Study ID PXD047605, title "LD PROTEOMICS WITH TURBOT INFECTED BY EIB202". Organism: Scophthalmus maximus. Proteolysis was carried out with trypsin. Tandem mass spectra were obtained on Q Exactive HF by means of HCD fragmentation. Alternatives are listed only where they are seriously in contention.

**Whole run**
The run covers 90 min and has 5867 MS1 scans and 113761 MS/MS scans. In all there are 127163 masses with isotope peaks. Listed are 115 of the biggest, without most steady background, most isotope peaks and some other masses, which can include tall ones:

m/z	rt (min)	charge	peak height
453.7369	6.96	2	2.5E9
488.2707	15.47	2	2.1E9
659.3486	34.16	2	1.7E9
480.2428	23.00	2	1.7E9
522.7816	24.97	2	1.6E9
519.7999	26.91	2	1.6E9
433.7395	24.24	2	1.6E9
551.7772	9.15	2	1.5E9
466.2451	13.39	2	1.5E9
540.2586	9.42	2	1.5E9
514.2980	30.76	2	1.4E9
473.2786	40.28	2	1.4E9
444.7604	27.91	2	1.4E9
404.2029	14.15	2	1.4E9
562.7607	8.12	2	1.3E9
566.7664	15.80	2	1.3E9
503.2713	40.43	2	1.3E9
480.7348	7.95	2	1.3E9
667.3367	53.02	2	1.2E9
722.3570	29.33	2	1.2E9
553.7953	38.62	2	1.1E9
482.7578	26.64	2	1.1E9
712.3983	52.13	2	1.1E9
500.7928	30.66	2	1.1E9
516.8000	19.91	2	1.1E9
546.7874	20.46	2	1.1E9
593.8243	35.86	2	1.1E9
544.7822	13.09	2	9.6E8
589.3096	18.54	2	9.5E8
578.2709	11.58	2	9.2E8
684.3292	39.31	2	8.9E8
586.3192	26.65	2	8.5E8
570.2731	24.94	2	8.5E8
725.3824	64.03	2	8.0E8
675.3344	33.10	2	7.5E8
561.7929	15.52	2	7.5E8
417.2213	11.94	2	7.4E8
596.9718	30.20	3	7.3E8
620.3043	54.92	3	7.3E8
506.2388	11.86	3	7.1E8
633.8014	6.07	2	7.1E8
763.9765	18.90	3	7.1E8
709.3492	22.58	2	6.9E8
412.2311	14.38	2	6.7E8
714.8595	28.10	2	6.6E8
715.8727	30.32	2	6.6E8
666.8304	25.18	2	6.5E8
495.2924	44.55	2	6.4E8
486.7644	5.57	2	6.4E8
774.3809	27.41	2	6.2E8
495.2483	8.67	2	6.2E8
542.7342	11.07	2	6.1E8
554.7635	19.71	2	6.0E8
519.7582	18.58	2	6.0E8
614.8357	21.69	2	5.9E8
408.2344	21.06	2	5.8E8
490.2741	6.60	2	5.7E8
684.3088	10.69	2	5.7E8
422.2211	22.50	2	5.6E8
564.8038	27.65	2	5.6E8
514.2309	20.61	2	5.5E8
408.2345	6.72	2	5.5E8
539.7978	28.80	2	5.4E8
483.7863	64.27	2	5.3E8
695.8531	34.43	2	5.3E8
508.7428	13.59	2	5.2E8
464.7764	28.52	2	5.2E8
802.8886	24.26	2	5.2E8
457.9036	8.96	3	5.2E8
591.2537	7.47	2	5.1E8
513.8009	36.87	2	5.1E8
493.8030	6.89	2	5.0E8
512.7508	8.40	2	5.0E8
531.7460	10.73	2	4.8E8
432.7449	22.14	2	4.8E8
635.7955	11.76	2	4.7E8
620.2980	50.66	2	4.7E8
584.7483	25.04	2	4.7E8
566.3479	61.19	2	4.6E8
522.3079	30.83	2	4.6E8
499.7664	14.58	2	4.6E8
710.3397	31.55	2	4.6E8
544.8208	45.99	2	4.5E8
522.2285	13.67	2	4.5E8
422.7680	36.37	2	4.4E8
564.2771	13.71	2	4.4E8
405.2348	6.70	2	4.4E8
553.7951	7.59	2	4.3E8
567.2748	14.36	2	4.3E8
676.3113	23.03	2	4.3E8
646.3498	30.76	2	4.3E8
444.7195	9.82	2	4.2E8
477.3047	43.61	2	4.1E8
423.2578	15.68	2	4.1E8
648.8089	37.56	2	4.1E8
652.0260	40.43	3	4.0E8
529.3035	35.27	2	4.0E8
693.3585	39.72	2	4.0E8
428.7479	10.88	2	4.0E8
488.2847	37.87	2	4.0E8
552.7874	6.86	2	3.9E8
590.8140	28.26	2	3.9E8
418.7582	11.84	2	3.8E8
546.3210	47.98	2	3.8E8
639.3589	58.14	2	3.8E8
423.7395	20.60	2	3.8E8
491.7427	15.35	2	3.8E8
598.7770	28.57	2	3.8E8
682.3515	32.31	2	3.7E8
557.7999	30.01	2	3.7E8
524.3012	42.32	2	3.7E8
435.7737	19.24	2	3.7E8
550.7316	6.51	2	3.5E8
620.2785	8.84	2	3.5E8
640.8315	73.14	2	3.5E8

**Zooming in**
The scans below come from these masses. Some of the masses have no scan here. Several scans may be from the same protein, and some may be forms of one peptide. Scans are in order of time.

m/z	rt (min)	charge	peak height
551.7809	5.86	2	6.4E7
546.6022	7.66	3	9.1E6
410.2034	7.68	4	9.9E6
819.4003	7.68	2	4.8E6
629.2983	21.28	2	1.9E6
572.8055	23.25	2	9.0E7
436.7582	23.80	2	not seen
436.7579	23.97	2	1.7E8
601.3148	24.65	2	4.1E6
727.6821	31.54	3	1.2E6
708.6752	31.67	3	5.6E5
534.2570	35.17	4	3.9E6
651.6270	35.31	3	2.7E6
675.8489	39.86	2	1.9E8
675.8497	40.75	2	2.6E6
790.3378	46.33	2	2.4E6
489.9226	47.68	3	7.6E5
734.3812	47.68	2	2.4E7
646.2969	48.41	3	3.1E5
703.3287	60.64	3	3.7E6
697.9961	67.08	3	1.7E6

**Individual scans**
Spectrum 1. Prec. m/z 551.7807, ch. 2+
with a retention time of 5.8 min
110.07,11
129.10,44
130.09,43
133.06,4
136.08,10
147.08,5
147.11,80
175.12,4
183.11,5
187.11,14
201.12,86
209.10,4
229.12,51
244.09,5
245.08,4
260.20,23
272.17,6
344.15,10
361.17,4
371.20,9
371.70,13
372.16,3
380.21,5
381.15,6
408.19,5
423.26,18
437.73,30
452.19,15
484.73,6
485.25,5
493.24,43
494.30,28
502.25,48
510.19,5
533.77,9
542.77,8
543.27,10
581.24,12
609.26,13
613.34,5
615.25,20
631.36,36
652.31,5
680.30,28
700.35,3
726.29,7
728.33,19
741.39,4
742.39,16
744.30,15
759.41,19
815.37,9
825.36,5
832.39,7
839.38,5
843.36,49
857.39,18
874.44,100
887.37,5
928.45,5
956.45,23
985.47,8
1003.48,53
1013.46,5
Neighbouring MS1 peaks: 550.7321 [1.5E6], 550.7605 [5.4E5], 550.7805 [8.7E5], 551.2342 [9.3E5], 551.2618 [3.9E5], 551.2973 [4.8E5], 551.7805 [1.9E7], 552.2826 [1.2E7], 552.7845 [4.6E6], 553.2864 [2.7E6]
Annotation:
  147.11 y1
  260.20 y2
  423.26 y3
  494.30 y4
  631.36 y5
  759.41 y6
  380.21 y6++
  874.44 y7
  437.73 y7++
  1003.48 y8
  502.25 y8++
  229.12 b2
  344.15 b3
  609.26 b5
  680.30 b6
  843.36 b7
  956.45 b8
  129.10 y1-H2O
  130.09 y1-NH3
  742.39 y6-NH3
  371.70 y6-NH3++
  985.47 y8-H2O
  493.24 y8-H2O++
  201.12 a2
  652.31 a6
  815.37 a7
  928.45 a8
  542.77 p-H2O++
  543.27 p-NH3++
  209.10 int. HA
  244.09 int. DQ
  245.08 int. ED
  372.16 int. HAY
  381.15 int. DQH
  452.19 int. DQHA
  485.25 int. HAYI
  510.19 int. EDQH
  110.07 imm. H
  136.08 imm. Y
Best match: VEDQHAYIK
Confidence: 0.99
Protein: Fibrinogen beta chain (F2P81_018044, A0A6A4S8Q9)

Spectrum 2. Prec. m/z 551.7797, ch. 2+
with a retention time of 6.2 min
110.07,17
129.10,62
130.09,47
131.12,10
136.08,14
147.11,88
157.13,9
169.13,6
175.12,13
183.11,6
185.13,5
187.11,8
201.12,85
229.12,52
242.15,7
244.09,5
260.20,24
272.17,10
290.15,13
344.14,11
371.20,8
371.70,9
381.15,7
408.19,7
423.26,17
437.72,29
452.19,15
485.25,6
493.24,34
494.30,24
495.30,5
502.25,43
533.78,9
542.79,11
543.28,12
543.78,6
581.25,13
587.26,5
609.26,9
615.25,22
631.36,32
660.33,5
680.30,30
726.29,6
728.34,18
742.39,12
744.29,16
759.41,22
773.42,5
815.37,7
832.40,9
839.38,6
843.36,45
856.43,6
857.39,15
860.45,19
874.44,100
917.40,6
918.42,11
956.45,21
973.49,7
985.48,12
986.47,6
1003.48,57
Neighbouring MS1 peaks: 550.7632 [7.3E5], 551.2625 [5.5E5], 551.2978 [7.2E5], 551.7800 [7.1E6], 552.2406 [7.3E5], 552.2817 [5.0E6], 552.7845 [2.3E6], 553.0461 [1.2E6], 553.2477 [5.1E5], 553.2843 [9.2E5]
Same precursor as scan 1 and at about the same time. Shared peaks include scan 1's y3, y4, y5, y6, y7, y7++, y8 and y8++.
Annotation:
  147.11 y1
  260.20 y2
  423.26 y3
  494.30 y4
  631.36 y5
  759.41 y6
  874.44 y7
  437.72 y7++
  1003.48 y8
  502.25 y8++
  229.12 b2
  344.14 b3
  609.26 b5
  680.30 b6
  843.36 b7
  956.45 b8
  129.10 y1-H2O
  130.09 y1-NH3
  742.39 y6-NH3
  371.70 y6-NH3++
  856.43 y7-H2O
  985.48 y8-H2O
  986.47 y8-NH3
  493.24 y8-H2O++
  201.12 a2
  815.37 a7
  244.09 int. DQ
  381.15 int. DQH
  452.19 int. DQHA
  485.25 int. HAYI
  110.07 imm. H
  136.08 imm. Y
Best match: VEDQHAYIK
Confidence: 0.99
Protein: Fibrinogen beta chain (F2P81_018044, A0A6A4S8Q9)

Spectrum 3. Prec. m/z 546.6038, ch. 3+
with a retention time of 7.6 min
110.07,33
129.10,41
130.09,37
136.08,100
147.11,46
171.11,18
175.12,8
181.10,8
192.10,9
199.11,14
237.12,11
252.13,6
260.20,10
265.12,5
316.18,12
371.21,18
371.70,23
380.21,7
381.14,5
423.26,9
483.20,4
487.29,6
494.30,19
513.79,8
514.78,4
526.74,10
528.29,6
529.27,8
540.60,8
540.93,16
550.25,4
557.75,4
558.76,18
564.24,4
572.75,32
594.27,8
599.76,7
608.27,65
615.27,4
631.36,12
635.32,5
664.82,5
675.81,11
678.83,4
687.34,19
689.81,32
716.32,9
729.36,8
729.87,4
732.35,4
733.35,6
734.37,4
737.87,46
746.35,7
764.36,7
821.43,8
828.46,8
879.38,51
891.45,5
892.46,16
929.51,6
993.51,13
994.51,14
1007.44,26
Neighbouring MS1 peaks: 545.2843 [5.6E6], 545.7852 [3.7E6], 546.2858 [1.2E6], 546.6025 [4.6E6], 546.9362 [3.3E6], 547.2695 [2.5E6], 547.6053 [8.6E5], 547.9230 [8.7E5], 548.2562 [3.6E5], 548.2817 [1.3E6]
Against scan 1, the neutral mass is about 535.24 Da heavier. Shared peaks include scan 1's y1, y2, y3, y4, y5 and y6++. Moved by the same mass: that scan's b2 to 764.36 (b6 here), b3 to 879.38 (b7 here).
Annotation:
  147.11 y1
  260.20 y2
  423.26 y3
  494.30 y4
  631.36 y5
  316.18 y5++
  380.21 y6++
  687.34 y11++
  737.87 y12++
  265.12 b2
  764.36 b6
  879.38 b7
  1007.44 b8
  572.75 b9++
  608.27 b10++
  689.81 b11++
  746.35 b12++
  129.10 y1-H2O
  130.09 y1-NH3
  371.70 y6-NH3++
  678.83 y11-NH3++
  729.36 y12-NH3++
  564.24 b9-NH3++
  599.76 b10-NH3++
  237.12 a2
  540.60 p-H2O+++
  540.93 p-NH3+++
  371.21 int. DRV
  110.07 imm. H
  136.08 imm. Y
Best match: YTDRVEDQHAYIK
Confidence: 0.99
Protein: Fibrinogen beta chain (F2P81_018044, A0A6A4S8Q9)

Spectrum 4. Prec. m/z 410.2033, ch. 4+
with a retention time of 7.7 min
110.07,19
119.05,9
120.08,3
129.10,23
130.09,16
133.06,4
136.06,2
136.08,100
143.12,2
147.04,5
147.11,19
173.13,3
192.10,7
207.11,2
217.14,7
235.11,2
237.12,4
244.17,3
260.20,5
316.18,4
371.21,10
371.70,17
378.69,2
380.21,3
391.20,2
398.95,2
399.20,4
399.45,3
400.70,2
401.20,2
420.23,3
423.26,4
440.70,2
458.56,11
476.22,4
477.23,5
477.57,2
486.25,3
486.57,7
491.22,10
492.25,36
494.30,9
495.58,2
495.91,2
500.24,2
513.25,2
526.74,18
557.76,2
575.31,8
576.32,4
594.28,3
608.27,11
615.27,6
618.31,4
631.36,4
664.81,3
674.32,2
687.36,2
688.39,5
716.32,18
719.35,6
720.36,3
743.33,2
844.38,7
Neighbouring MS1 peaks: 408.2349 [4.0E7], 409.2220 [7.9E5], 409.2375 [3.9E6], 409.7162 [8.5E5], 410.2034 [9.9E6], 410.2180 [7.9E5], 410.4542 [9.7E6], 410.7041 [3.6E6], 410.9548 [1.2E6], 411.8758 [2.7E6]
Same neutral mass as scan 3, in a different charge state and at about the same time. Shared peaks include scan 3's b10++, y1, y2, y3, y4, y5, y5++ and y6++.
Annotation:
  147.11 y1
  260.20 y2
  423.26 y3
  494.30 y4
  631.36 y5
  316.18 y5++
  380.21 y6++
  420.23 y10+++
  458.56 y11+++
  492.25 y12+++
  608.27 b10++
  129.10 y1-H2O
  130.09 y1-NH3
  371.70 y6-NH3++
  237.12 a2
  207.11 int. AY-CO
  235.11 int. AY
  371.21 int. DRV
  500.24 int. DRVE
  110.07 imm. H
  136.08 imm. Y
Best match: YTDRVEDQHAYIK
Confidence: 0.99
Protein: Fibrinogen beta chain (F2P81_018044, A0A6A4S8Q9)

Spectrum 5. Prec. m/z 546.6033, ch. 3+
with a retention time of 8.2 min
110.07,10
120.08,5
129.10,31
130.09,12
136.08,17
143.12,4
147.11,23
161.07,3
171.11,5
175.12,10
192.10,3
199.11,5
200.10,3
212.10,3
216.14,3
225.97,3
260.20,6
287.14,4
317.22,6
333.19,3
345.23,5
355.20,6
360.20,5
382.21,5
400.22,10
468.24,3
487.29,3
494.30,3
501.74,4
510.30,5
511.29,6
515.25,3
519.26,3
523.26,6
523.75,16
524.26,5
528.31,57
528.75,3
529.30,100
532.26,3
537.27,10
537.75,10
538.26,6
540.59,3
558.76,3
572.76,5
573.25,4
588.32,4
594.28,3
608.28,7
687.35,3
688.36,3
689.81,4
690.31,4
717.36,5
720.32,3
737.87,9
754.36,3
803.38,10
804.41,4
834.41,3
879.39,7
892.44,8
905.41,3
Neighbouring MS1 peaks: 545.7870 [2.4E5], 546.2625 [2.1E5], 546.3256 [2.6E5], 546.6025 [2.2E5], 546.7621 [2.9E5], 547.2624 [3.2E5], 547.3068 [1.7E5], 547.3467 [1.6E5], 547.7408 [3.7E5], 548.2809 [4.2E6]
The same precursor as scan 3. The peaks in common include that scan's b9++, b10++, b11++, y1, y2, y4, y11++ and y12++.
Annotation:
  147.11 y1
  260.20 y2
  494.30 y4
  687.35 y11++
  737.87 y12++
  879.39 b7
  572.76 b9++
  608.28 b10++
  689.81 b11++
  129.10 y1-H2O
  130.09 y1-NH3
  540.59 p-H2O+++
  110.07 imm. H
  136.08 imm. Y
  690.31 b11++ isotope
Best match: YTDRVEDQHAYIK
Confidence: 0.99
Protein: Fibrinogen beta chain (F2P81_018044, A0A6A4S8Q9)

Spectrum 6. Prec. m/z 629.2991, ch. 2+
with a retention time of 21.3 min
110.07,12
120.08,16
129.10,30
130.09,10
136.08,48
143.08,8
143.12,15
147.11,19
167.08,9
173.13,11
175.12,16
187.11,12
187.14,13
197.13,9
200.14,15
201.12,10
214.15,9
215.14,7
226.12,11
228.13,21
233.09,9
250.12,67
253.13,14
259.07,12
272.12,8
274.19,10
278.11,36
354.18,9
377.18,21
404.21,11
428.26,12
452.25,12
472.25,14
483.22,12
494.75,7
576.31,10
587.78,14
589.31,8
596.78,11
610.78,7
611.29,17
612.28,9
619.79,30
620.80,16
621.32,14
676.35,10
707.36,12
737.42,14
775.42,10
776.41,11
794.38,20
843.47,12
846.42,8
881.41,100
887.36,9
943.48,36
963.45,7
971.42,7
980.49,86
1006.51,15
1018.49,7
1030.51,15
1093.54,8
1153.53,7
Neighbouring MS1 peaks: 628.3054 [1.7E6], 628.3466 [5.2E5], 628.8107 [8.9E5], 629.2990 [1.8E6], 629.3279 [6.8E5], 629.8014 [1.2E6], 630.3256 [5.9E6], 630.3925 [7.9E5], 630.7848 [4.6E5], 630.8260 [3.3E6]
Annotation:
  175.12 y1
  576.31 y5
  707.36 y6
  354.18 y6++
  794.38 y7
  881.41 y8
  980.49 y9
  278.11 b2
  377.18 b3
  472.25 y4-NH3
  963.45 y9-NH3
  250.12 a2
  173.13 int. SL-CO
  187.11 int. VS
  201.12 int. SL
  136.08 imm. Y
Best match: NYVSSMSNSLR
Confidence: 0.99
Protein: Fibrinogen beta chain (F2P81_018044, A0A6A4S8Q9)

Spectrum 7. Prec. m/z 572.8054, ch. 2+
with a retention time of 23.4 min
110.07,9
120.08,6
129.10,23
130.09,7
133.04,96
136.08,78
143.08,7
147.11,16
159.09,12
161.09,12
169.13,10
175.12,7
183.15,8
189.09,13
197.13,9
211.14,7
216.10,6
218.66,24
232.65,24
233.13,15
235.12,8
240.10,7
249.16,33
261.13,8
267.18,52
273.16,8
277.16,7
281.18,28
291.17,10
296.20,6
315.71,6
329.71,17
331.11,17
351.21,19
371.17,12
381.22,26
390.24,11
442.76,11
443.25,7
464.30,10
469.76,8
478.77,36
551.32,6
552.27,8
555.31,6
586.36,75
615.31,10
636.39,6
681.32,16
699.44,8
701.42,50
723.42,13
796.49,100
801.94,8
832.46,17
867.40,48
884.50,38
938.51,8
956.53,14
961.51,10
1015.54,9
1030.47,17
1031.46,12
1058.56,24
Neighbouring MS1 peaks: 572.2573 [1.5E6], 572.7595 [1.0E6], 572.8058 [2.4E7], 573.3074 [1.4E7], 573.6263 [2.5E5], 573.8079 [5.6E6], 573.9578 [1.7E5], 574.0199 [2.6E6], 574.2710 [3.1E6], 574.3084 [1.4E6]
Annotation:
  147.11 y1
  291.17 y3
  390.24 y4
  586.36 y6
  699.44 y7
  796.49 y8
  956.53 y9
  478.77 y9++
  189.09 b2
  129.10 y1-H2O
  130.09 y1-NH3
  938.51 y9-H2O
  469.76 y9-H2O++
  331.11 b3-H2O
  161.09 a2
  296.20 int. PVV
  371.17 int. C[+57.0215]PI
  133.04 imm. C(cam)
Best match: TSC[+57.0215]PIPVVSGK
Confidence: 0.99
Protein: Fibrinogen beta chain (F2P81_018044, A0A6A4S8Q9)
Probably mixed in: LPRPPPPEMPESLKK, 3+, precursor 572.66. Ions: b2 211.14, b4 464.30, y6 701.42, y7 832.46, b8 884.50, y8 961.51, b9 1015.54, y9 1058.56

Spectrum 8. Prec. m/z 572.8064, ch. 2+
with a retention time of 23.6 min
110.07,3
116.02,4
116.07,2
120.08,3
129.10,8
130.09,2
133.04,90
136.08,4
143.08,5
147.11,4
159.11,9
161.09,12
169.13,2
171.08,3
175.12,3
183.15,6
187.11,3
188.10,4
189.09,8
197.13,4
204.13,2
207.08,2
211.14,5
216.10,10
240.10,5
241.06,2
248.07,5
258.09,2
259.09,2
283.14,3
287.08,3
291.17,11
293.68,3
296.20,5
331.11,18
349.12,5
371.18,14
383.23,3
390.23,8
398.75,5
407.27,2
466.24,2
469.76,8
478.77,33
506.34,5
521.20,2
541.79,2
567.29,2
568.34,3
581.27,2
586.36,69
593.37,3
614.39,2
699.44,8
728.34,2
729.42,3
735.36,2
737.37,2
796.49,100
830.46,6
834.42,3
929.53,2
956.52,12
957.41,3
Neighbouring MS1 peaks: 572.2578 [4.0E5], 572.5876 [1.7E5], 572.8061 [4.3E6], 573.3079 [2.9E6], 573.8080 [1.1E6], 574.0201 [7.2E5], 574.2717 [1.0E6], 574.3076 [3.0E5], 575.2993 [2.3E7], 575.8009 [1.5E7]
Same precursor as scan 7 and at about the same time. Recurring here: that scan's y1, y3, y4, y6, y7, y8, y9 and y9++.
Annotation:
  147.11 y1
  204.13 y2
  291.17 y3
  390.23 y4
  586.36 y6
  293.68 y6++
  699.44 y7
  796.49 y8
  398.75 y8++
  956.52 y9
  478.77 y9++
  189.09 b2
  349.12 b3
  129.10 y1-H2O
  130.09 y1-NH3
  187.11 y2-NH3
  568.34 y6-H2O
  469.76 y9-H2O++
  171.08 b2-H2O
  331.11 b3-H2O
  161.09 a2
  169.13 int. PV-CO
  183.15 int. PI-CO
  197.13 int. PV
  211.14 int. PI
  248.07 int. SC[+57.0215]
  258.09 int. C[+57.0215]P
  296.20 int. PVV
  371.18 int. C[+57.0215]PI
  383.23 int. PVVS
  407.27 int. PIPV
  506.34 int. PIPVV
  593.37 int. PIPVVS
  133.04 imm. C(cam)
Best match: TSC[+57.0215]PIPVVSGK
Confidence: 0.99
Protein: Fibrinogen beta chain (F2P81_018044, A0A6A4S8Q9)

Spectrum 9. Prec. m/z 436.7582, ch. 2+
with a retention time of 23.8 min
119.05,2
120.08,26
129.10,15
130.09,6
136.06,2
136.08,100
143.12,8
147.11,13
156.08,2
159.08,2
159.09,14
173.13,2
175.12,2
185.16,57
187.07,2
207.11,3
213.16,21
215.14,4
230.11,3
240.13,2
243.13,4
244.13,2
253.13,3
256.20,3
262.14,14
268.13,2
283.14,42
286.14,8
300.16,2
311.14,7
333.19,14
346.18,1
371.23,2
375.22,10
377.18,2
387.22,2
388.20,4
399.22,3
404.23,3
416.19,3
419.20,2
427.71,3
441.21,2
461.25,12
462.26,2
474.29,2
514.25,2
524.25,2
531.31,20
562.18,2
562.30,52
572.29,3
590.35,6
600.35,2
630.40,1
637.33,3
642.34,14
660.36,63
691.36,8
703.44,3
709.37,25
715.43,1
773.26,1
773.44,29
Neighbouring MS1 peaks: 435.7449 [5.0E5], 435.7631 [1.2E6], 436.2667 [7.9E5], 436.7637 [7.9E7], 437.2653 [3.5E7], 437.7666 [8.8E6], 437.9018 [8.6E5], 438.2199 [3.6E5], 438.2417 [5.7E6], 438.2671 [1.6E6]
Annotation:
  147.11 y1
  262.14 y2
  375.22 y3
  474.29 y4
  531.31 y5
  660.36 y6
  773.44 y7
  387.22 y7++
  213.16 b2
  399.22 b4
  129.10 y1-H2O
  130.09 y1-NH3
  244.13 y2-H2O
  642.34 y6-H2O
  185.16 a2
  371.23 a4
  268.13 int. EGV-H2O
  286.14 int. EGV
  300.16 int. LEG
Best match: VLEGVLDK
Confidence: 0.99
Protein: Fibrinogen beta chain (F2P81_018044, A0A6A4S8Q9)
Probably mixed in: YFTGAWK, 2+, precursor 436.72. Ions: b2 311.14, y2 333.19, y3 404.23, y4 461.25, y5 562.30, y6 709.37

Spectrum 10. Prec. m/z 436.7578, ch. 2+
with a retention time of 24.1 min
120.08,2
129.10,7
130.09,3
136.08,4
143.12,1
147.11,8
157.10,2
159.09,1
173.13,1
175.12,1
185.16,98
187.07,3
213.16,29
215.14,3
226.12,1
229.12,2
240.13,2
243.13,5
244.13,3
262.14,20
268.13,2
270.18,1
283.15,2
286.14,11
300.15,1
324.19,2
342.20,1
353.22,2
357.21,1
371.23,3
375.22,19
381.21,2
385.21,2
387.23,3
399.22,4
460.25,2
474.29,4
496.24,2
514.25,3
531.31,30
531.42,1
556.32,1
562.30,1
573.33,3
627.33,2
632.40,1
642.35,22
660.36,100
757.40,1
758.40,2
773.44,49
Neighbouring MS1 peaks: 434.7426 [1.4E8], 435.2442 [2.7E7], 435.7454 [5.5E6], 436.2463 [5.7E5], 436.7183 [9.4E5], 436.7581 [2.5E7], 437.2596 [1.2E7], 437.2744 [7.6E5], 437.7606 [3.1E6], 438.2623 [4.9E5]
The same precursor as scan 9 and at about the same time. Recurring here: scan 9's y1, y2, y3, y4, y5, y6, y7 and y7++.
Annotation:
  147.11 y1
  262.14 y2
  375.22 y3
  474.29 y4
  531.31 y5
  660.36 y6
  773.44 y7
  387.23 y7++
  213.16 b2
  342.20 b3
  399.22 b4
  129.10 y1-H2O
  130.09 y1-NH3
  244.13 y2-H2O
  357.21 y3-H2O
  642.35 y6-H2O
  324.19 b3-H2O
  381.21 b4-H2O
  185.16 a2
  371.23 a4
  157.10 int. GV
  187.07 int. EG
  215.14 int. LE-CO
  229.12 int. LD
  243.13 int. LE
  268.13 int. EGV-H2O
  270.18 int. GVL
  286.14 int. EGV
  300.15 int. LEG
  385.21 int. GVLD
Best match: VLEGVLDK
Confidence: 0.99
Protein: Fibrinogen beta chain (F2P81_018044, A0A6A4S8Q9)

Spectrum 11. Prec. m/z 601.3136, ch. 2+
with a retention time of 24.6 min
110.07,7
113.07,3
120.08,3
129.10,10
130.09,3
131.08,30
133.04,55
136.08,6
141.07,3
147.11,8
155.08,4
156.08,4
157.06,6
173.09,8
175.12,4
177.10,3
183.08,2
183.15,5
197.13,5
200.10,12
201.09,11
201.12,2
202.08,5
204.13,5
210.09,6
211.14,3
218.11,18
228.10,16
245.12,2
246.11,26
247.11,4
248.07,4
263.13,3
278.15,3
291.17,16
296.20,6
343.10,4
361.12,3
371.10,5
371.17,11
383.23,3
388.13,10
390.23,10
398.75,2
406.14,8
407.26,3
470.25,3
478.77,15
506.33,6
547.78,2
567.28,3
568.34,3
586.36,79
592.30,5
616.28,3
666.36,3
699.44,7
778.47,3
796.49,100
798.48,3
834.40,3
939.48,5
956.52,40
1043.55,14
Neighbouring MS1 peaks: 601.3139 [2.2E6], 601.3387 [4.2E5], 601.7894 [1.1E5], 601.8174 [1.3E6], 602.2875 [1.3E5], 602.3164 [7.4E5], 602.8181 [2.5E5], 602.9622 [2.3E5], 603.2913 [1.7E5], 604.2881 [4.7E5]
Against scan 8, this peptide measures about 57.01 Da heavier. Shared peaks include scan 8's y3, y4, y6, y7, y8, y8++, y9 and y9++. Moved by the same mass: scan 8's b2 to 246.11, b3 to 406.14.
Annotation:
  147.11 y1
  204.13 y2
  291.17 y3
  390.23 y4
  586.36 y6
  699.44 y7
  796.49 y8
  398.75 y8++
  956.52 y9
  478.77 y9++
  1043.55 y10
  246.11 b2
  406.14 b3
  616.28 b5
  129.10 y1-H2O
  130.09 y1-NH3
  470.25 y9-NH3++
  228.10 b2-H2O
  388.13 b3-H2O
  131.08 a1
  218.11 a2
  183.15 int. PI-CO
  197.13 int. PV
  211.14 int. PI
  248.07 int. SC[+57.0215]
  296.20 int. PVV
  383.23 int. PVVS
  506.33 int. PIPVV
  133.04 imm. C(cam)
Best match: [+57.0215]-TSC[+57.0215]PIPVVSGK
Confidence: 0.70
Protein: Fibrinogen beta chain (F2P81_018044, A0A6A4S8Q9), if the peptide is right

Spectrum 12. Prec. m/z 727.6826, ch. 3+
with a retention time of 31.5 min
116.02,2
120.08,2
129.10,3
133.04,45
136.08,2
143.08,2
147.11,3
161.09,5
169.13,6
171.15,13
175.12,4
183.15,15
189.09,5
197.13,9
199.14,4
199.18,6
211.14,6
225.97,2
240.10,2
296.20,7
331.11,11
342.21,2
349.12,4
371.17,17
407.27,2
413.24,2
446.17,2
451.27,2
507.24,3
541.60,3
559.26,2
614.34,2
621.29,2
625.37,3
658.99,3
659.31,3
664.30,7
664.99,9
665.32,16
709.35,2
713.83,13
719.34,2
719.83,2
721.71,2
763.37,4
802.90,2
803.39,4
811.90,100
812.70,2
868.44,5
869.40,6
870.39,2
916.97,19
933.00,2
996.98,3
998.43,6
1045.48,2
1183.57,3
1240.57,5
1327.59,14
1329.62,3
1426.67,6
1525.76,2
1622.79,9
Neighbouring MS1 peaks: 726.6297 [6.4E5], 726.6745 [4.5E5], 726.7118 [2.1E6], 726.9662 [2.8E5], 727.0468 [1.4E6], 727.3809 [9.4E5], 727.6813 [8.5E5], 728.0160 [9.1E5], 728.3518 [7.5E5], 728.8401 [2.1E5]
Against scan 8, the neutral mass is about 1036.43 Da heavier. The peaks in common include scan 8's b2 and b3. Moved by the same mass, divided by the ion's charge: scan 8's y2 to 1240.57 (y9 here), y3 to 1327.59 (y10 here), y4 to 1426.67 (y11 here), y6 to 1622.79 (y13 here), y6++ to 811.90 (y13++ here).
Annotation:
  175.12 y1
  451.27 y3
  709.35 y5
  998.43 y7
  1240.57 y9
  1327.59 y10
  664.30 y10++
  1426.67 y11
  713.83 y11++
  763.37 y12++
  1622.79 y13
  811.90 y13++
  868.44 y14++
  916.97 y15++
  996.98 y16++
  664.99 y16+++
  189.09 b2
  349.12 b3
  446.17 b4
  559.26 b5
  802.90 y13-H2O++
  803.39 y13-NH3++
  331.11 b3-H2O
  161.09 a2
  169.13 int. PV-CO
  171.15 int. VV-CO
  183.15 int. PI-CO
  197.13 int. PV
  199.14 int. VV
  211.14 int. PI
  296.20 int. PVV
  371.17 int. C[+57.0215]PI
  407.27 int. PIPV
  625.37 int. PVVSGK[+57.0215]
  133.04 imm. C(cam)
  136.08 imm. Y
  665.32 y16+++ isotope
Best match: TSC[+57.0215]PIPVVSGK[+57.0215]EC[+57.0215]EEIYR
Confidence: 0.70
Protein: Fibrinogen beta chain (F2P81_018044, A0A6A4S8Q9), if the peptide is right

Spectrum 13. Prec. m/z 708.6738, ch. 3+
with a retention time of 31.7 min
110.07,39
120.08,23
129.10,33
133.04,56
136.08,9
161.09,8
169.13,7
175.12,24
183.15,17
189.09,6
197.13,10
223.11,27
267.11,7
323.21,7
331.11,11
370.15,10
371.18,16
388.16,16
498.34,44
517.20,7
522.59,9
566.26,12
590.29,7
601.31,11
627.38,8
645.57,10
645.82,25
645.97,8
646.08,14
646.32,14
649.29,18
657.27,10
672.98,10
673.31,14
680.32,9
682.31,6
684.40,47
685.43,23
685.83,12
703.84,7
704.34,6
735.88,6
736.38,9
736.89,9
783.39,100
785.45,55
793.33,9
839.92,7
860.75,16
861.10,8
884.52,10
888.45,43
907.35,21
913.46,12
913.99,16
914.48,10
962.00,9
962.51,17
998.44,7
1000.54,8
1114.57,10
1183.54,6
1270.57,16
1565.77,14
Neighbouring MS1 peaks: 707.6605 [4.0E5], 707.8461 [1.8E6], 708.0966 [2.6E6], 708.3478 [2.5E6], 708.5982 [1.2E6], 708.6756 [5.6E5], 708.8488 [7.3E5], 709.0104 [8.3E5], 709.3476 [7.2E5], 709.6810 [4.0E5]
Against scan 8, the neutral mass is about 979.40 Da heavier. Shared peaks include scan 8's b2. Moved by the same mass, divided by the ion's charge: that scan's y2 to 1183.54 (y9 here), y3 to 1270.57 (y10 here), y6 to 1565.77 (y13 here), y6++ to 783.39 (y13++ here), y8++ to 888.45 (y15++ here).
Annotation:
  175.12 y1
  998.44 y7
  1183.54 y9
  1270.57 y10
  1565.77 y13
  783.39 y13++
  839.92 y14++
  888.45 y15++
  189.09 b2
  331.11 b3-H2O
  161.09 a2
  371.18 int. C[+57.0215]PI
  133.04 imm. C(cam)
  136.08 imm. Y
Best match: TSC[+57.0215]PIPVVSGKEC[+57.0215]EEIYR
Confidence: 0.90
Protein: Fibrinogen beta chain (F2P81_018044, A0A6A4S8Q9)
Probably mixed in: SYHEEFNPPKEPMKDDVTGEPLIR, 4+, precursor 707.85. Ions: b3 388.16, y4 498.34, b4 517.20, y5 627.38, y6 684.40, y7 785.45, y8 884.52, b7 907.35, y10 1114.57

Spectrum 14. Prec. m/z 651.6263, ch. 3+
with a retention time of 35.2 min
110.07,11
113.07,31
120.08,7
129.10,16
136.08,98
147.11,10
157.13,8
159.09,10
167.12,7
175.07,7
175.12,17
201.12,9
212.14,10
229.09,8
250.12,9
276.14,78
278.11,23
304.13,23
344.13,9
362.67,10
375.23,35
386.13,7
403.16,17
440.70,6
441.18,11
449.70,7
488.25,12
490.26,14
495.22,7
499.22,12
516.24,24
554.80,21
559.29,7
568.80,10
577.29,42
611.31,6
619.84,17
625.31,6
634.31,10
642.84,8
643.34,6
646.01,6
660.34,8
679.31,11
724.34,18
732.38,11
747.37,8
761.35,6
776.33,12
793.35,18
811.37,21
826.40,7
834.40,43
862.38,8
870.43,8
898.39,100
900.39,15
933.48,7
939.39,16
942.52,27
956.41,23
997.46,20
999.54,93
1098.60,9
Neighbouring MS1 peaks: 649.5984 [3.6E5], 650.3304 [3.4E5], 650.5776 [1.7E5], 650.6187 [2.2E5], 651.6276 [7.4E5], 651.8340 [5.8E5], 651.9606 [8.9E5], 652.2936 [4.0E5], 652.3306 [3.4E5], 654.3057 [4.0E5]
Annotation:
  175.12 y1
  375.23 y3
  490.26 y4
  577.29 y5
  724.34 y6
  362.67 y6++
  811.37 y7
  898.39 y8
  449.70 y8++
  997.46 y9
  175.07 b2
  403.16 b4
  516.24 b5
  679.31 b6
  793.35 b7
  956.41 b8
  559.29 y5-H2O
  747.37 y7-CH4SO
  834.40 y8-CH4SO
  440.70 y8-H2O++
  441.18 y8-NH3++
  386.13 b4-NH3
  499.22 b5-NH3
  776.33 b7-NH3
  939.39 b8-NH3
  488.25 a5
  201.12 int. SL
  229.09 int. NN
  250.12 int. YN-CO
  278.11 int. YN
  136.08 imm. Y
Best match: SSNNIYNYVSSM[+15.9949]SN[+0.9840]SLR
Confidence: 0.99
Protein: Fibrinogen beta chain (F2P81_018044, A0A6A4S8Q9)

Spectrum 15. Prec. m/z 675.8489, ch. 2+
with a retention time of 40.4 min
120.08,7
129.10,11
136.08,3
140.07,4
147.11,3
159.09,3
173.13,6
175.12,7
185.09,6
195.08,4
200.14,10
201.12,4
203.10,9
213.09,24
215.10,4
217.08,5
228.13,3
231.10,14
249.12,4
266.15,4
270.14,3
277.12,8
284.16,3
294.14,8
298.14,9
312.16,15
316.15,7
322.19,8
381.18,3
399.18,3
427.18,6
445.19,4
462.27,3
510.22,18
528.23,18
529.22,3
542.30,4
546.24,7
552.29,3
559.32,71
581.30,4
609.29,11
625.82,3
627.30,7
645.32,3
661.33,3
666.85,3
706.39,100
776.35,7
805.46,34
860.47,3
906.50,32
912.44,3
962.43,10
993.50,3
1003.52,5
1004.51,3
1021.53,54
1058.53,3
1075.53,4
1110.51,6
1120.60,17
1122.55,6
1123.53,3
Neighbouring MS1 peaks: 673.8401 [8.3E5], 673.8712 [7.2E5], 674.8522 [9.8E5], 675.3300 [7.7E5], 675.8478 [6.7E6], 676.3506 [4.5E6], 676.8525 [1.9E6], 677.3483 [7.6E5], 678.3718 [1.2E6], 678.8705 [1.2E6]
Annotation:
  175.12 y1
  462.27 y4
  559.32 y5
  706.39 y6
  805.46 y7
  906.50 y8
  1021.53 y9
  1120.60 y10
  231.10 b2
  445.19 b4
  546.24 b5
  542.30 y5-NH3
  1003.52 y9-H2O
  1004.51 y9-NH3
  552.29 y10-NH3++
  213.09 b2-H2O
  312.16 b3-H2O
  427.18 b4-H2O
  528.23 b5-H2O
  627.30 b6-H2O
  203.10 a2
  666.85 p-H2O++
  173.13 int. TV-CO
  185.09 int. PS
  201.12 int. TV
  215.10 int. VD
  217.08 int. DT
  298.14 int. TVD-H2O
  316.15 int. TVD
  120.08 imm. F
Best match: ETVDTVFPSSIR
Confidence: 0.99
Protein: Fibrinogen beta chain (F2P81_018044, A0A6A4S8Q9)

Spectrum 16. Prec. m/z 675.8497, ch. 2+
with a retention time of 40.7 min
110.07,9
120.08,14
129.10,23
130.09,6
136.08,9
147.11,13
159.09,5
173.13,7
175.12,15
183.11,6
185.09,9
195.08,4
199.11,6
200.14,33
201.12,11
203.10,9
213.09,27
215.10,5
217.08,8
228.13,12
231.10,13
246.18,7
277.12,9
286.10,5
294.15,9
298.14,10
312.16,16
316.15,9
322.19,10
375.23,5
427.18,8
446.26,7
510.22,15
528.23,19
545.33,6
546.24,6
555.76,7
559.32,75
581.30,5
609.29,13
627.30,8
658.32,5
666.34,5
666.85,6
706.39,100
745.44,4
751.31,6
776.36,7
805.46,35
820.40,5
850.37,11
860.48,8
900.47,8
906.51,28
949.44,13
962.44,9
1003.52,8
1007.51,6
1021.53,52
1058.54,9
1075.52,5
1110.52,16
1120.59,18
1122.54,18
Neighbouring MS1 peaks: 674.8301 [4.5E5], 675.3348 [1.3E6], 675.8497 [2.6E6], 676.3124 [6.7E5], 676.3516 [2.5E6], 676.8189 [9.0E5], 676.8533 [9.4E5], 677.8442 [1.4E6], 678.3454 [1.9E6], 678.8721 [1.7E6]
Same precursor as scan 15 and at about the same time. The peaks in common include scan 15's b5, y1, y5, y6, y7, y8, y9 and y10.
Annotation:
  175.12 y1
  559.32 y5
  706.39 y6
  805.46 y7
  906.51 y8
  1021.53 y9
  1120.59 y10
  231.10 b2
  546.24 b5
  1003.52 y9-H2O
  213.09 b2-H2O
  312.16 b3-H2O
  427.18 b4-H2O
  528.23 b5-H2O
  627.30 b6-H2O
  203.10 a2
  666.85 p-H2O++
  173.13 int. TV-CO
  183.11 int. TV-H2O
  185.09 int. PS
  201.12 int. TV
  215.10 int. VD
  217.08 int. DT
  298.14 int. TVD-H2O
  316.15 int. TVD
  120.08 imm. F
Best match: ETVDTVFPSSIR
Confidence: 0.99
Protein: Fibrinogen beta chain (F2P81_018044, A0A6A4S8Q9)

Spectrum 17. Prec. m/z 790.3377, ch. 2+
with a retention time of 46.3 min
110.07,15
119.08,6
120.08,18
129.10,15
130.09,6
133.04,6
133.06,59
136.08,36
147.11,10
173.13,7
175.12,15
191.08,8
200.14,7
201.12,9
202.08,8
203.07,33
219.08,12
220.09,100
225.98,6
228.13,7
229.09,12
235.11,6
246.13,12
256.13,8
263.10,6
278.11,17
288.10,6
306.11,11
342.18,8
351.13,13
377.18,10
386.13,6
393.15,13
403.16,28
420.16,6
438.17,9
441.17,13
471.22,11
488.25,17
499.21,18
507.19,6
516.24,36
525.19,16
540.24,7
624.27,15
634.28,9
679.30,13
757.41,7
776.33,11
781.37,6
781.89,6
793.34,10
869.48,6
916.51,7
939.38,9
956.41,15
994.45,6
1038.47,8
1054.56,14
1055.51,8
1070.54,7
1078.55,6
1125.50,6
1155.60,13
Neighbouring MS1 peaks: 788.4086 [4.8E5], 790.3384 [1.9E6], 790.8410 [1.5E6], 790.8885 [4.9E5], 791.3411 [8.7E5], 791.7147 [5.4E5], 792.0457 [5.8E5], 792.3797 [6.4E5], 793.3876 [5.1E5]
Compared with scan 14, this peptide measures about 373.20 Da lighter. Recurring here: scan 14's b4, b5, b6, b7 and b8. Moved by the same mass: that scan's y6 to 351.13 (y3 here), y7 to 438.17 (y4 here), y8 to 525.19 (y5 here), y9 to 624.27 (y6 here).
Annotation:
  133.06 y1
  220.09 y2
  351.13 y3
  438.17 y4
  525.19 y5
  624.27 y6
  403.16 b4
  516.24 b5
  679.30 b6
  793.34 b7
  956.41 b8
  202.08 y2-H2O
  203.07 y2-NH3
  420.16 y4-H2O
  507.19 y5-H2O
  386.13 b4-NH3
  499.21 b5-NH3
  939.38 b8-NH3
  488.25 a5
  191.08 int. SM-CO
  200.14 int. NI-CO
  219.08 int. SM
  228.13 int. NI
  229.09 int. NN
  278.11 int. YN
  306.11 int. SSM
  342.18 int. NNI
  377.18 int. NYV
  393.15 int. SSMS
  441.17 int. YNY
  540.24 int. YNYV
  136.08 imm. Y
Best match: SSNNIYNYVSSMSN
Confidence: 0.99
Protein: Fibrinogen beta chain (F2P81_018044, A0A6A4S8Q9)

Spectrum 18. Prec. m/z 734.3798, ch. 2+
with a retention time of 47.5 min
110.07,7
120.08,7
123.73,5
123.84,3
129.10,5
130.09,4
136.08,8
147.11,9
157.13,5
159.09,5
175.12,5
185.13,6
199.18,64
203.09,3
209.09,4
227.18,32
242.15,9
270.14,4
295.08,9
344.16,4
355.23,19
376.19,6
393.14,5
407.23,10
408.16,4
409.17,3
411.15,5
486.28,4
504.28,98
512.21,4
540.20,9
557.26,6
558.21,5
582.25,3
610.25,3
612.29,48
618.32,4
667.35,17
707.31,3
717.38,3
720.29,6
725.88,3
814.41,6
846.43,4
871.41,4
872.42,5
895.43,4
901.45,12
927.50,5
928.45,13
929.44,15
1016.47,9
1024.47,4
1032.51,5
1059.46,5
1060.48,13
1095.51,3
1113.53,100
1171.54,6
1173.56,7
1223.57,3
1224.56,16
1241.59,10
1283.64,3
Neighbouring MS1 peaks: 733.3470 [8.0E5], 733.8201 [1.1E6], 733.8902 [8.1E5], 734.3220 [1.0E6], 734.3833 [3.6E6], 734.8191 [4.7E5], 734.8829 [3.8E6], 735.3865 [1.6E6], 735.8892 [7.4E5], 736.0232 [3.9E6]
Annotation:
  147.11 y1
  407.23 y3
  504.28 y4
  667.35 y5
  814.41 y6
  901.45 y7
  1016.47 y8
  1113.53 y9
  557.26 y9++
  1241.59 y10
  227.18 b2
  355.23 b3
  129.10 y1-H2O
  130.09 y1-NH3
  486.28 y4-H2O
  1095.51 y9-H2O
  1223.57 y10-H2O
  1224.56 y10-NH3
  612.29 y10-H2O++
  199.18 a2
  242.15 int. IQ
  610.25 int. PDSFY
  707.31 int. PDSFYP
  120.08 imm. F
  136.08 imm. Y
Best match: LIQPDSFYPPYK
Confidence: 0.99
Protein: Fibrinogen beta chain (F2P81_018044, A0A6A4S8Q9)

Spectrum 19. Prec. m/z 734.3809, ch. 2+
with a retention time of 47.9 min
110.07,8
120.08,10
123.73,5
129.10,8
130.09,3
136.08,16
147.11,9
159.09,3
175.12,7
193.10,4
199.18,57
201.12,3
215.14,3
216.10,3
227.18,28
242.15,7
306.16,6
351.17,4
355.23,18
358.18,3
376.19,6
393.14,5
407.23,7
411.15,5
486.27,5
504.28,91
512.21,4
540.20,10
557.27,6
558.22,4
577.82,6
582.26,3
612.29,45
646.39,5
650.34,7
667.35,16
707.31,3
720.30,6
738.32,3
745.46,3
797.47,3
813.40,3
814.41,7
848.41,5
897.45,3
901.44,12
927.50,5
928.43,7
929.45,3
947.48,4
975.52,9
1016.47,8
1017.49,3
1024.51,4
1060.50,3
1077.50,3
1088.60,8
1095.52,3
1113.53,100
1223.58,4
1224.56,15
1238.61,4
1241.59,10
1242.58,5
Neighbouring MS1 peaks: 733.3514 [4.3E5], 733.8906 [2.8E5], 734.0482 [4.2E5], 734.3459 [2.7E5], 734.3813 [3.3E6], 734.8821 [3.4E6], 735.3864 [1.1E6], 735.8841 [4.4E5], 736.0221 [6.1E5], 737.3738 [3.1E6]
Same precursor as scan 18 and at about the same time. Shared peaks include scan 18's y4, y5, y6, y7, y8, y9, y9++ and y10.
Annotation:
  147.11 y1
  407.23 y3
  504.28 y4
  667.35 y5
  814.41 y6
  901.44 y7
  1016.47 y8
  1113.53 y9
  557.27 y9++
  1241.59 y10
  227.18 b2
  355.23 b3
  129.10 y1-H2O
  130.09 y1-NH3
  486.27 y4-H2O
  1095.52 y9-H2O
  1223.58 y10-H2O
  1224.56 y10-NH3
  612.29 y10-H2O++
  199.18 a2
  242.15 int. IQ
  358.18 int. YPP
  120.08 imm. F
  136.08 imm. Y
Best match: LIQPDSFYPPYK
Confidence: 0.99
Protein: Fibrinogen beta chain (F2P81_018044, A0A6A4S8Q9)

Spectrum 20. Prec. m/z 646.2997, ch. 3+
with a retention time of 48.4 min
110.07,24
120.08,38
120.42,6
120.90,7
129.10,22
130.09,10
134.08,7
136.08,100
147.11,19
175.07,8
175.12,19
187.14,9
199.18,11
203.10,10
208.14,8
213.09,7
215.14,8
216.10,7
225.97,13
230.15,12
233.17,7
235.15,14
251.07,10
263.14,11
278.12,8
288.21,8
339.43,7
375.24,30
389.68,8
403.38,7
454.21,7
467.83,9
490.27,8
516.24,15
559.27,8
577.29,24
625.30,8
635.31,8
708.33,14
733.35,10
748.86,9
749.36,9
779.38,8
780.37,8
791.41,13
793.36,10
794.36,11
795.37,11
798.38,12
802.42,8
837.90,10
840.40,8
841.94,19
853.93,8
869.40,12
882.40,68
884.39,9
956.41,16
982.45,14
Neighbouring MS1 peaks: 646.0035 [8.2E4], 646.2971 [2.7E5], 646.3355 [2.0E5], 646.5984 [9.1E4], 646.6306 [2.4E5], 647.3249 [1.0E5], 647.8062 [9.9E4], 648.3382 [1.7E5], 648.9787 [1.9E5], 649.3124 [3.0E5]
Relative to scan 14, this peptide measures about 15.98 Da lighter. Recurring here: that scan's b2, b5, b7, b8, y1, y3, y4 and y5. Moved by the same mass: scan 14's y7 to 795.37, y8 to 882.40.
Annotation:
  175.12 y1
  288.21 y2
  375.24 y3
  490.27 y4
  577.29 y5
  708.33 y6
  795.37 y7
  882.40 y8
  175.07 b2
  516.24 b5
  793.36 b7
  956.41 b8
  559.27 y5-H2O
  389.68 y7-NH3++
  235.15 int. YV-CO
  263.14 int. YV
  278.12 int. YN
  136.08 imm. Y
Best match: SSNNIYNYVSSMSN[+0.9840]SLR
Confidence: 0.90
Protein: Fibrinogen beta chain (F2P81_018044, A0A6A4S8Q9)

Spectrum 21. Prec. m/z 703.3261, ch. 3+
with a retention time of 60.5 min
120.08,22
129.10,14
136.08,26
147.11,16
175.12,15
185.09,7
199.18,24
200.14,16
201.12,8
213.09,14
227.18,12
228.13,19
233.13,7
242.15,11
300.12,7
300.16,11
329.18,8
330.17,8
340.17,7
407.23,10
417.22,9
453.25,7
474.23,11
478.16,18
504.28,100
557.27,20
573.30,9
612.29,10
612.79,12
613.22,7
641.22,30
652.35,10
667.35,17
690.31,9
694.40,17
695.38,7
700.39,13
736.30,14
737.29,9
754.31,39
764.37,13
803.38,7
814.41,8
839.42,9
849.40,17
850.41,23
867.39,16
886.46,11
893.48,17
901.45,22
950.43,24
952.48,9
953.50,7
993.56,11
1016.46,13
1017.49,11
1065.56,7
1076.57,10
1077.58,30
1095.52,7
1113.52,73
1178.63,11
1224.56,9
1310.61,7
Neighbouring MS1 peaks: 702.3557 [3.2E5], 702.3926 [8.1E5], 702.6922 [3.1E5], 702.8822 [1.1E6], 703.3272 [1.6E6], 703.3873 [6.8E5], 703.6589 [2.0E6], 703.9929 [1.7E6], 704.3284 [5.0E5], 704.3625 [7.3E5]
Relative to scan 19, this peptide measures about 640.21 Da heavier. The peaks in common include scan 19's y3, y4, y5, y6, y7, y8, y9 and y9++. Shifted by that mass: scan 19's b2 to 867.39 (b7 here).
Annotation:
  147.11 y1
  407.23 y3
  504.28 y4
  667.35 y5
  814.41 y6
  901.45 y7
  1016.46 y8
  1113.52 y9
  557.27 y9++
  478.16 b4
  641.22 b5
  754.31 b6
  867.39 b7
  129.10 y1-H2O
  1095.52 y9-H2O
  1224.56 y10-NH3
  612.29 y10-H2O++
  690.31 b6-CH4SO
  736.30 b6-H2O
  737.29 b6-NH3
  185.09 int. PD-CO
  199.18 int. LI-CO
  213.09 int. PD
  227.18 int. LI
  242.15 int. IQ
  300.12 int. PDS
  120.08 imm. F
  136.08 imm. Y
  612.79 y10-H2O++ isotope
Best match: DSQM[+15.9949]YLIQPDSFYPPYK
Confidence: 0.99
Protein: Fibrinogen beta chain (F2P81_018044, A0A6A4S8Q9)

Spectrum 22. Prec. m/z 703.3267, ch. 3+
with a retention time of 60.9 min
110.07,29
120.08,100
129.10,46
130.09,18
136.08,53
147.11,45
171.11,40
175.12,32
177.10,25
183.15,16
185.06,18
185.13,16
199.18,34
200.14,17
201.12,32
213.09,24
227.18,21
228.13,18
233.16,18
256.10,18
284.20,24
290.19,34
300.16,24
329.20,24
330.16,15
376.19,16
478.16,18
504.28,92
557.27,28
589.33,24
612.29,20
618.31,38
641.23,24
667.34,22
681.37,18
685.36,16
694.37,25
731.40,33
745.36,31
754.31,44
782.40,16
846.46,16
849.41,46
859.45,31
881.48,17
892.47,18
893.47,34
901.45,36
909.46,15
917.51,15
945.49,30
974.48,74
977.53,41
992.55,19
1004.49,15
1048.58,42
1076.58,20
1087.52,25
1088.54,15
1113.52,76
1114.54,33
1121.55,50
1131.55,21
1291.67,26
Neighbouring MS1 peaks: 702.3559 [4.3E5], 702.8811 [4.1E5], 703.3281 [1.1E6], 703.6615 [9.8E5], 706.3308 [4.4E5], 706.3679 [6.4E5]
Same precursor as scan 21 and at about the same time. Recurring here: that scan's b5, b6, y1, y4, y5, y7, y9 and y9++.
Annotation:
  147.11 y1
  504.28 y4
  667.34 y5
  901.45 y7
  1113.52 y9
  557.27 y9++
  478.16 b4
  641.23 b5
  754.31 b6
  129.10 y1-H2O
  130.09 y1-NH3
  612.29 y10-H2O++
  185.06 b2-H2O
  120.08 imm. F
  136.08 imm. Y
Best match: DSQM[+15.9949]YLIQPDSFYPPYK
Confidence: 0.99
Protein: Fibrinogen beta chain (F2P81_018044, A0A6A4S8Q9)

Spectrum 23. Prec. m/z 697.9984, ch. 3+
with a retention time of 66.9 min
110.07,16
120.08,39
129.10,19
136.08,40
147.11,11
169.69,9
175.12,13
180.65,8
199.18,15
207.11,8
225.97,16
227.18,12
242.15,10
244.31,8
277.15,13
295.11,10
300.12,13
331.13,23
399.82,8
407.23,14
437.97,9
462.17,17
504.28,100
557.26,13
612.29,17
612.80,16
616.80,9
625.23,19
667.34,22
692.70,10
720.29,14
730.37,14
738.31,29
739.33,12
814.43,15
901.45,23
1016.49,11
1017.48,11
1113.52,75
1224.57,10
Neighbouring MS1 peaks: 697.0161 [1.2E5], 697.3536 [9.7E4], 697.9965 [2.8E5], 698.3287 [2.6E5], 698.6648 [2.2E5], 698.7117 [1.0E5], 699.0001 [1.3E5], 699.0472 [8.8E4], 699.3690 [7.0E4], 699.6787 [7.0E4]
Relative to scan 21, this peptide measures about 15.98 Da lighter. Recurring here: scan 21's y1, y3, y4, y5, y7, y9 and y9++. Moved by the same mass: scan 21's b4 to 462.17, b5 to 625.23, b6 to 738.31.
Annotation:
  147.11 y1
  407.23 y3
  504.28 y4
  667.34 y5
  901.45 y7
  1113.52 y9
  557.26 y9++
  331.13 b3
  462.17 b4
  625.23 b5
  738.31 b6
  129.10 y1-H2O
  1224.57 y10-NH3
  612.29 y10-H2O++
  720.29 b6-H2O
  199.18 int. LI-CO
  227.18 int. LI
  242.15 int. IQ
  277.15 int. YL
  295.11 int. MY
  300.12 int. PDS
  120.08 imm. F
  136.08 imm. Y
Best match: DSQMYLIQPDSFYPPYK
Confidence: 0.99
Protein: Fibrinogen beta chain (F2P81_018044, A0A6A4S8Q9)

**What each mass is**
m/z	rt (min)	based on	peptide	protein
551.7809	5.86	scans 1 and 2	VEDQHAYIK	Fibrinogen beta chain (A0A6A4S8Q9)
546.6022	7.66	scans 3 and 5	YTDRVEDQHAYIK	Fibrinogen beta chain (A0A6A4S8Q9)
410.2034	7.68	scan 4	YTDRVEDQHAYIK	Fibrinogen beta chain (A0A6A4S8Q9)
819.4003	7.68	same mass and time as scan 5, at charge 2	YTDRVEDQHAYIK	Fibrinogen beta chain (A0A6A4S8Q9)
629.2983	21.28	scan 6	NYVSSMSNSLR	Fibrinogen beta chain (A0A6A4S8Q9)
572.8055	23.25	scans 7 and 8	TSC[+57.0215]PIPVVSGK	Fibrinogen beta chain (A0A6A4S8Q9)
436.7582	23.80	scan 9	VLEGVLDK	Fibrinogen beta chain (A0A6A4S8Q9)
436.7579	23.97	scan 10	VLEGVLDK	Fibrinogen beta chain (A0A6A4S8Q9)
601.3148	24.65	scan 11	[+57.0215]-TSC[+57.0215]PIPVVSGK (uncertain)	Fibrinogen beta chain (A0A6A4S8Q9), if the peptide is right
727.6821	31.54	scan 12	TSC[+57.0215]PIPVVSGK[+57.0215]EC[+57.0215]EEIYR (uncertain)	Fibrinogen beta chain (A0A6A4S8Q9), if the peptide is right
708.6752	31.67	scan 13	TSC[+57.0215]PIPVVSGKEC[+57.0215]EEIYR	Fibrinogen beta chain (A0A6A4S8Q9)
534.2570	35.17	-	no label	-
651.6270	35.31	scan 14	SSNNIYNYVSSM[+15.9949]SN[+0.9840]SLR	Fibrinogen beta chain (A0A6A4S8Q9)
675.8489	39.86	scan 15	ETVDTVFPSSIR	Fibrinogen beta chain (A0A6A4S8Q9)
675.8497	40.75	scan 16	ETVDTVFPSSIR	Fibrinogen beta chain (A0A6A4S8Q9)
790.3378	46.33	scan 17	SSNNIYNYVSSMSN	Fibrinogen beta chain (A0A6A4S8Q9)
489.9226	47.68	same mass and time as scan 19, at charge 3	LIQPDSFYPPYK	Fibrinogen beta chain (A0A6A4S8Q9)
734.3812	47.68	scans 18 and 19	LIQPDSFYPPYK	Fibrinogen beta chain (A0A6A4S8Q9)
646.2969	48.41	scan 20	SSNNIYNYVSSMSN[+0.9840]SLR	Fibrinogen beta chain (A0A6A4S8Q9)
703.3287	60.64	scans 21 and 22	DSQM[+15.9949]YLIQPDSFYPPYK	Fibrinogen beta chain (A0A6A4S8Q9)
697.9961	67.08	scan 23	DSQMYLIQPDSFYPPYK	Fibrinogen beta chain (A0A6A4S8Q9)

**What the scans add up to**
- Scans 1, 2, 3, 4, 5, 6, 7, 8, 9, 10, 13, 14, 15, 16, 17, 18, 19, 20, 21, 22 and 23: 11 peptides of Fibrinogen beta chain (F2P81_018044, A0A6A4S8Q9). These scans cover residues 164-180, 196-228, 253-270 and 275-291 of its 513 residues. Scans 11 and 12 may belong here too.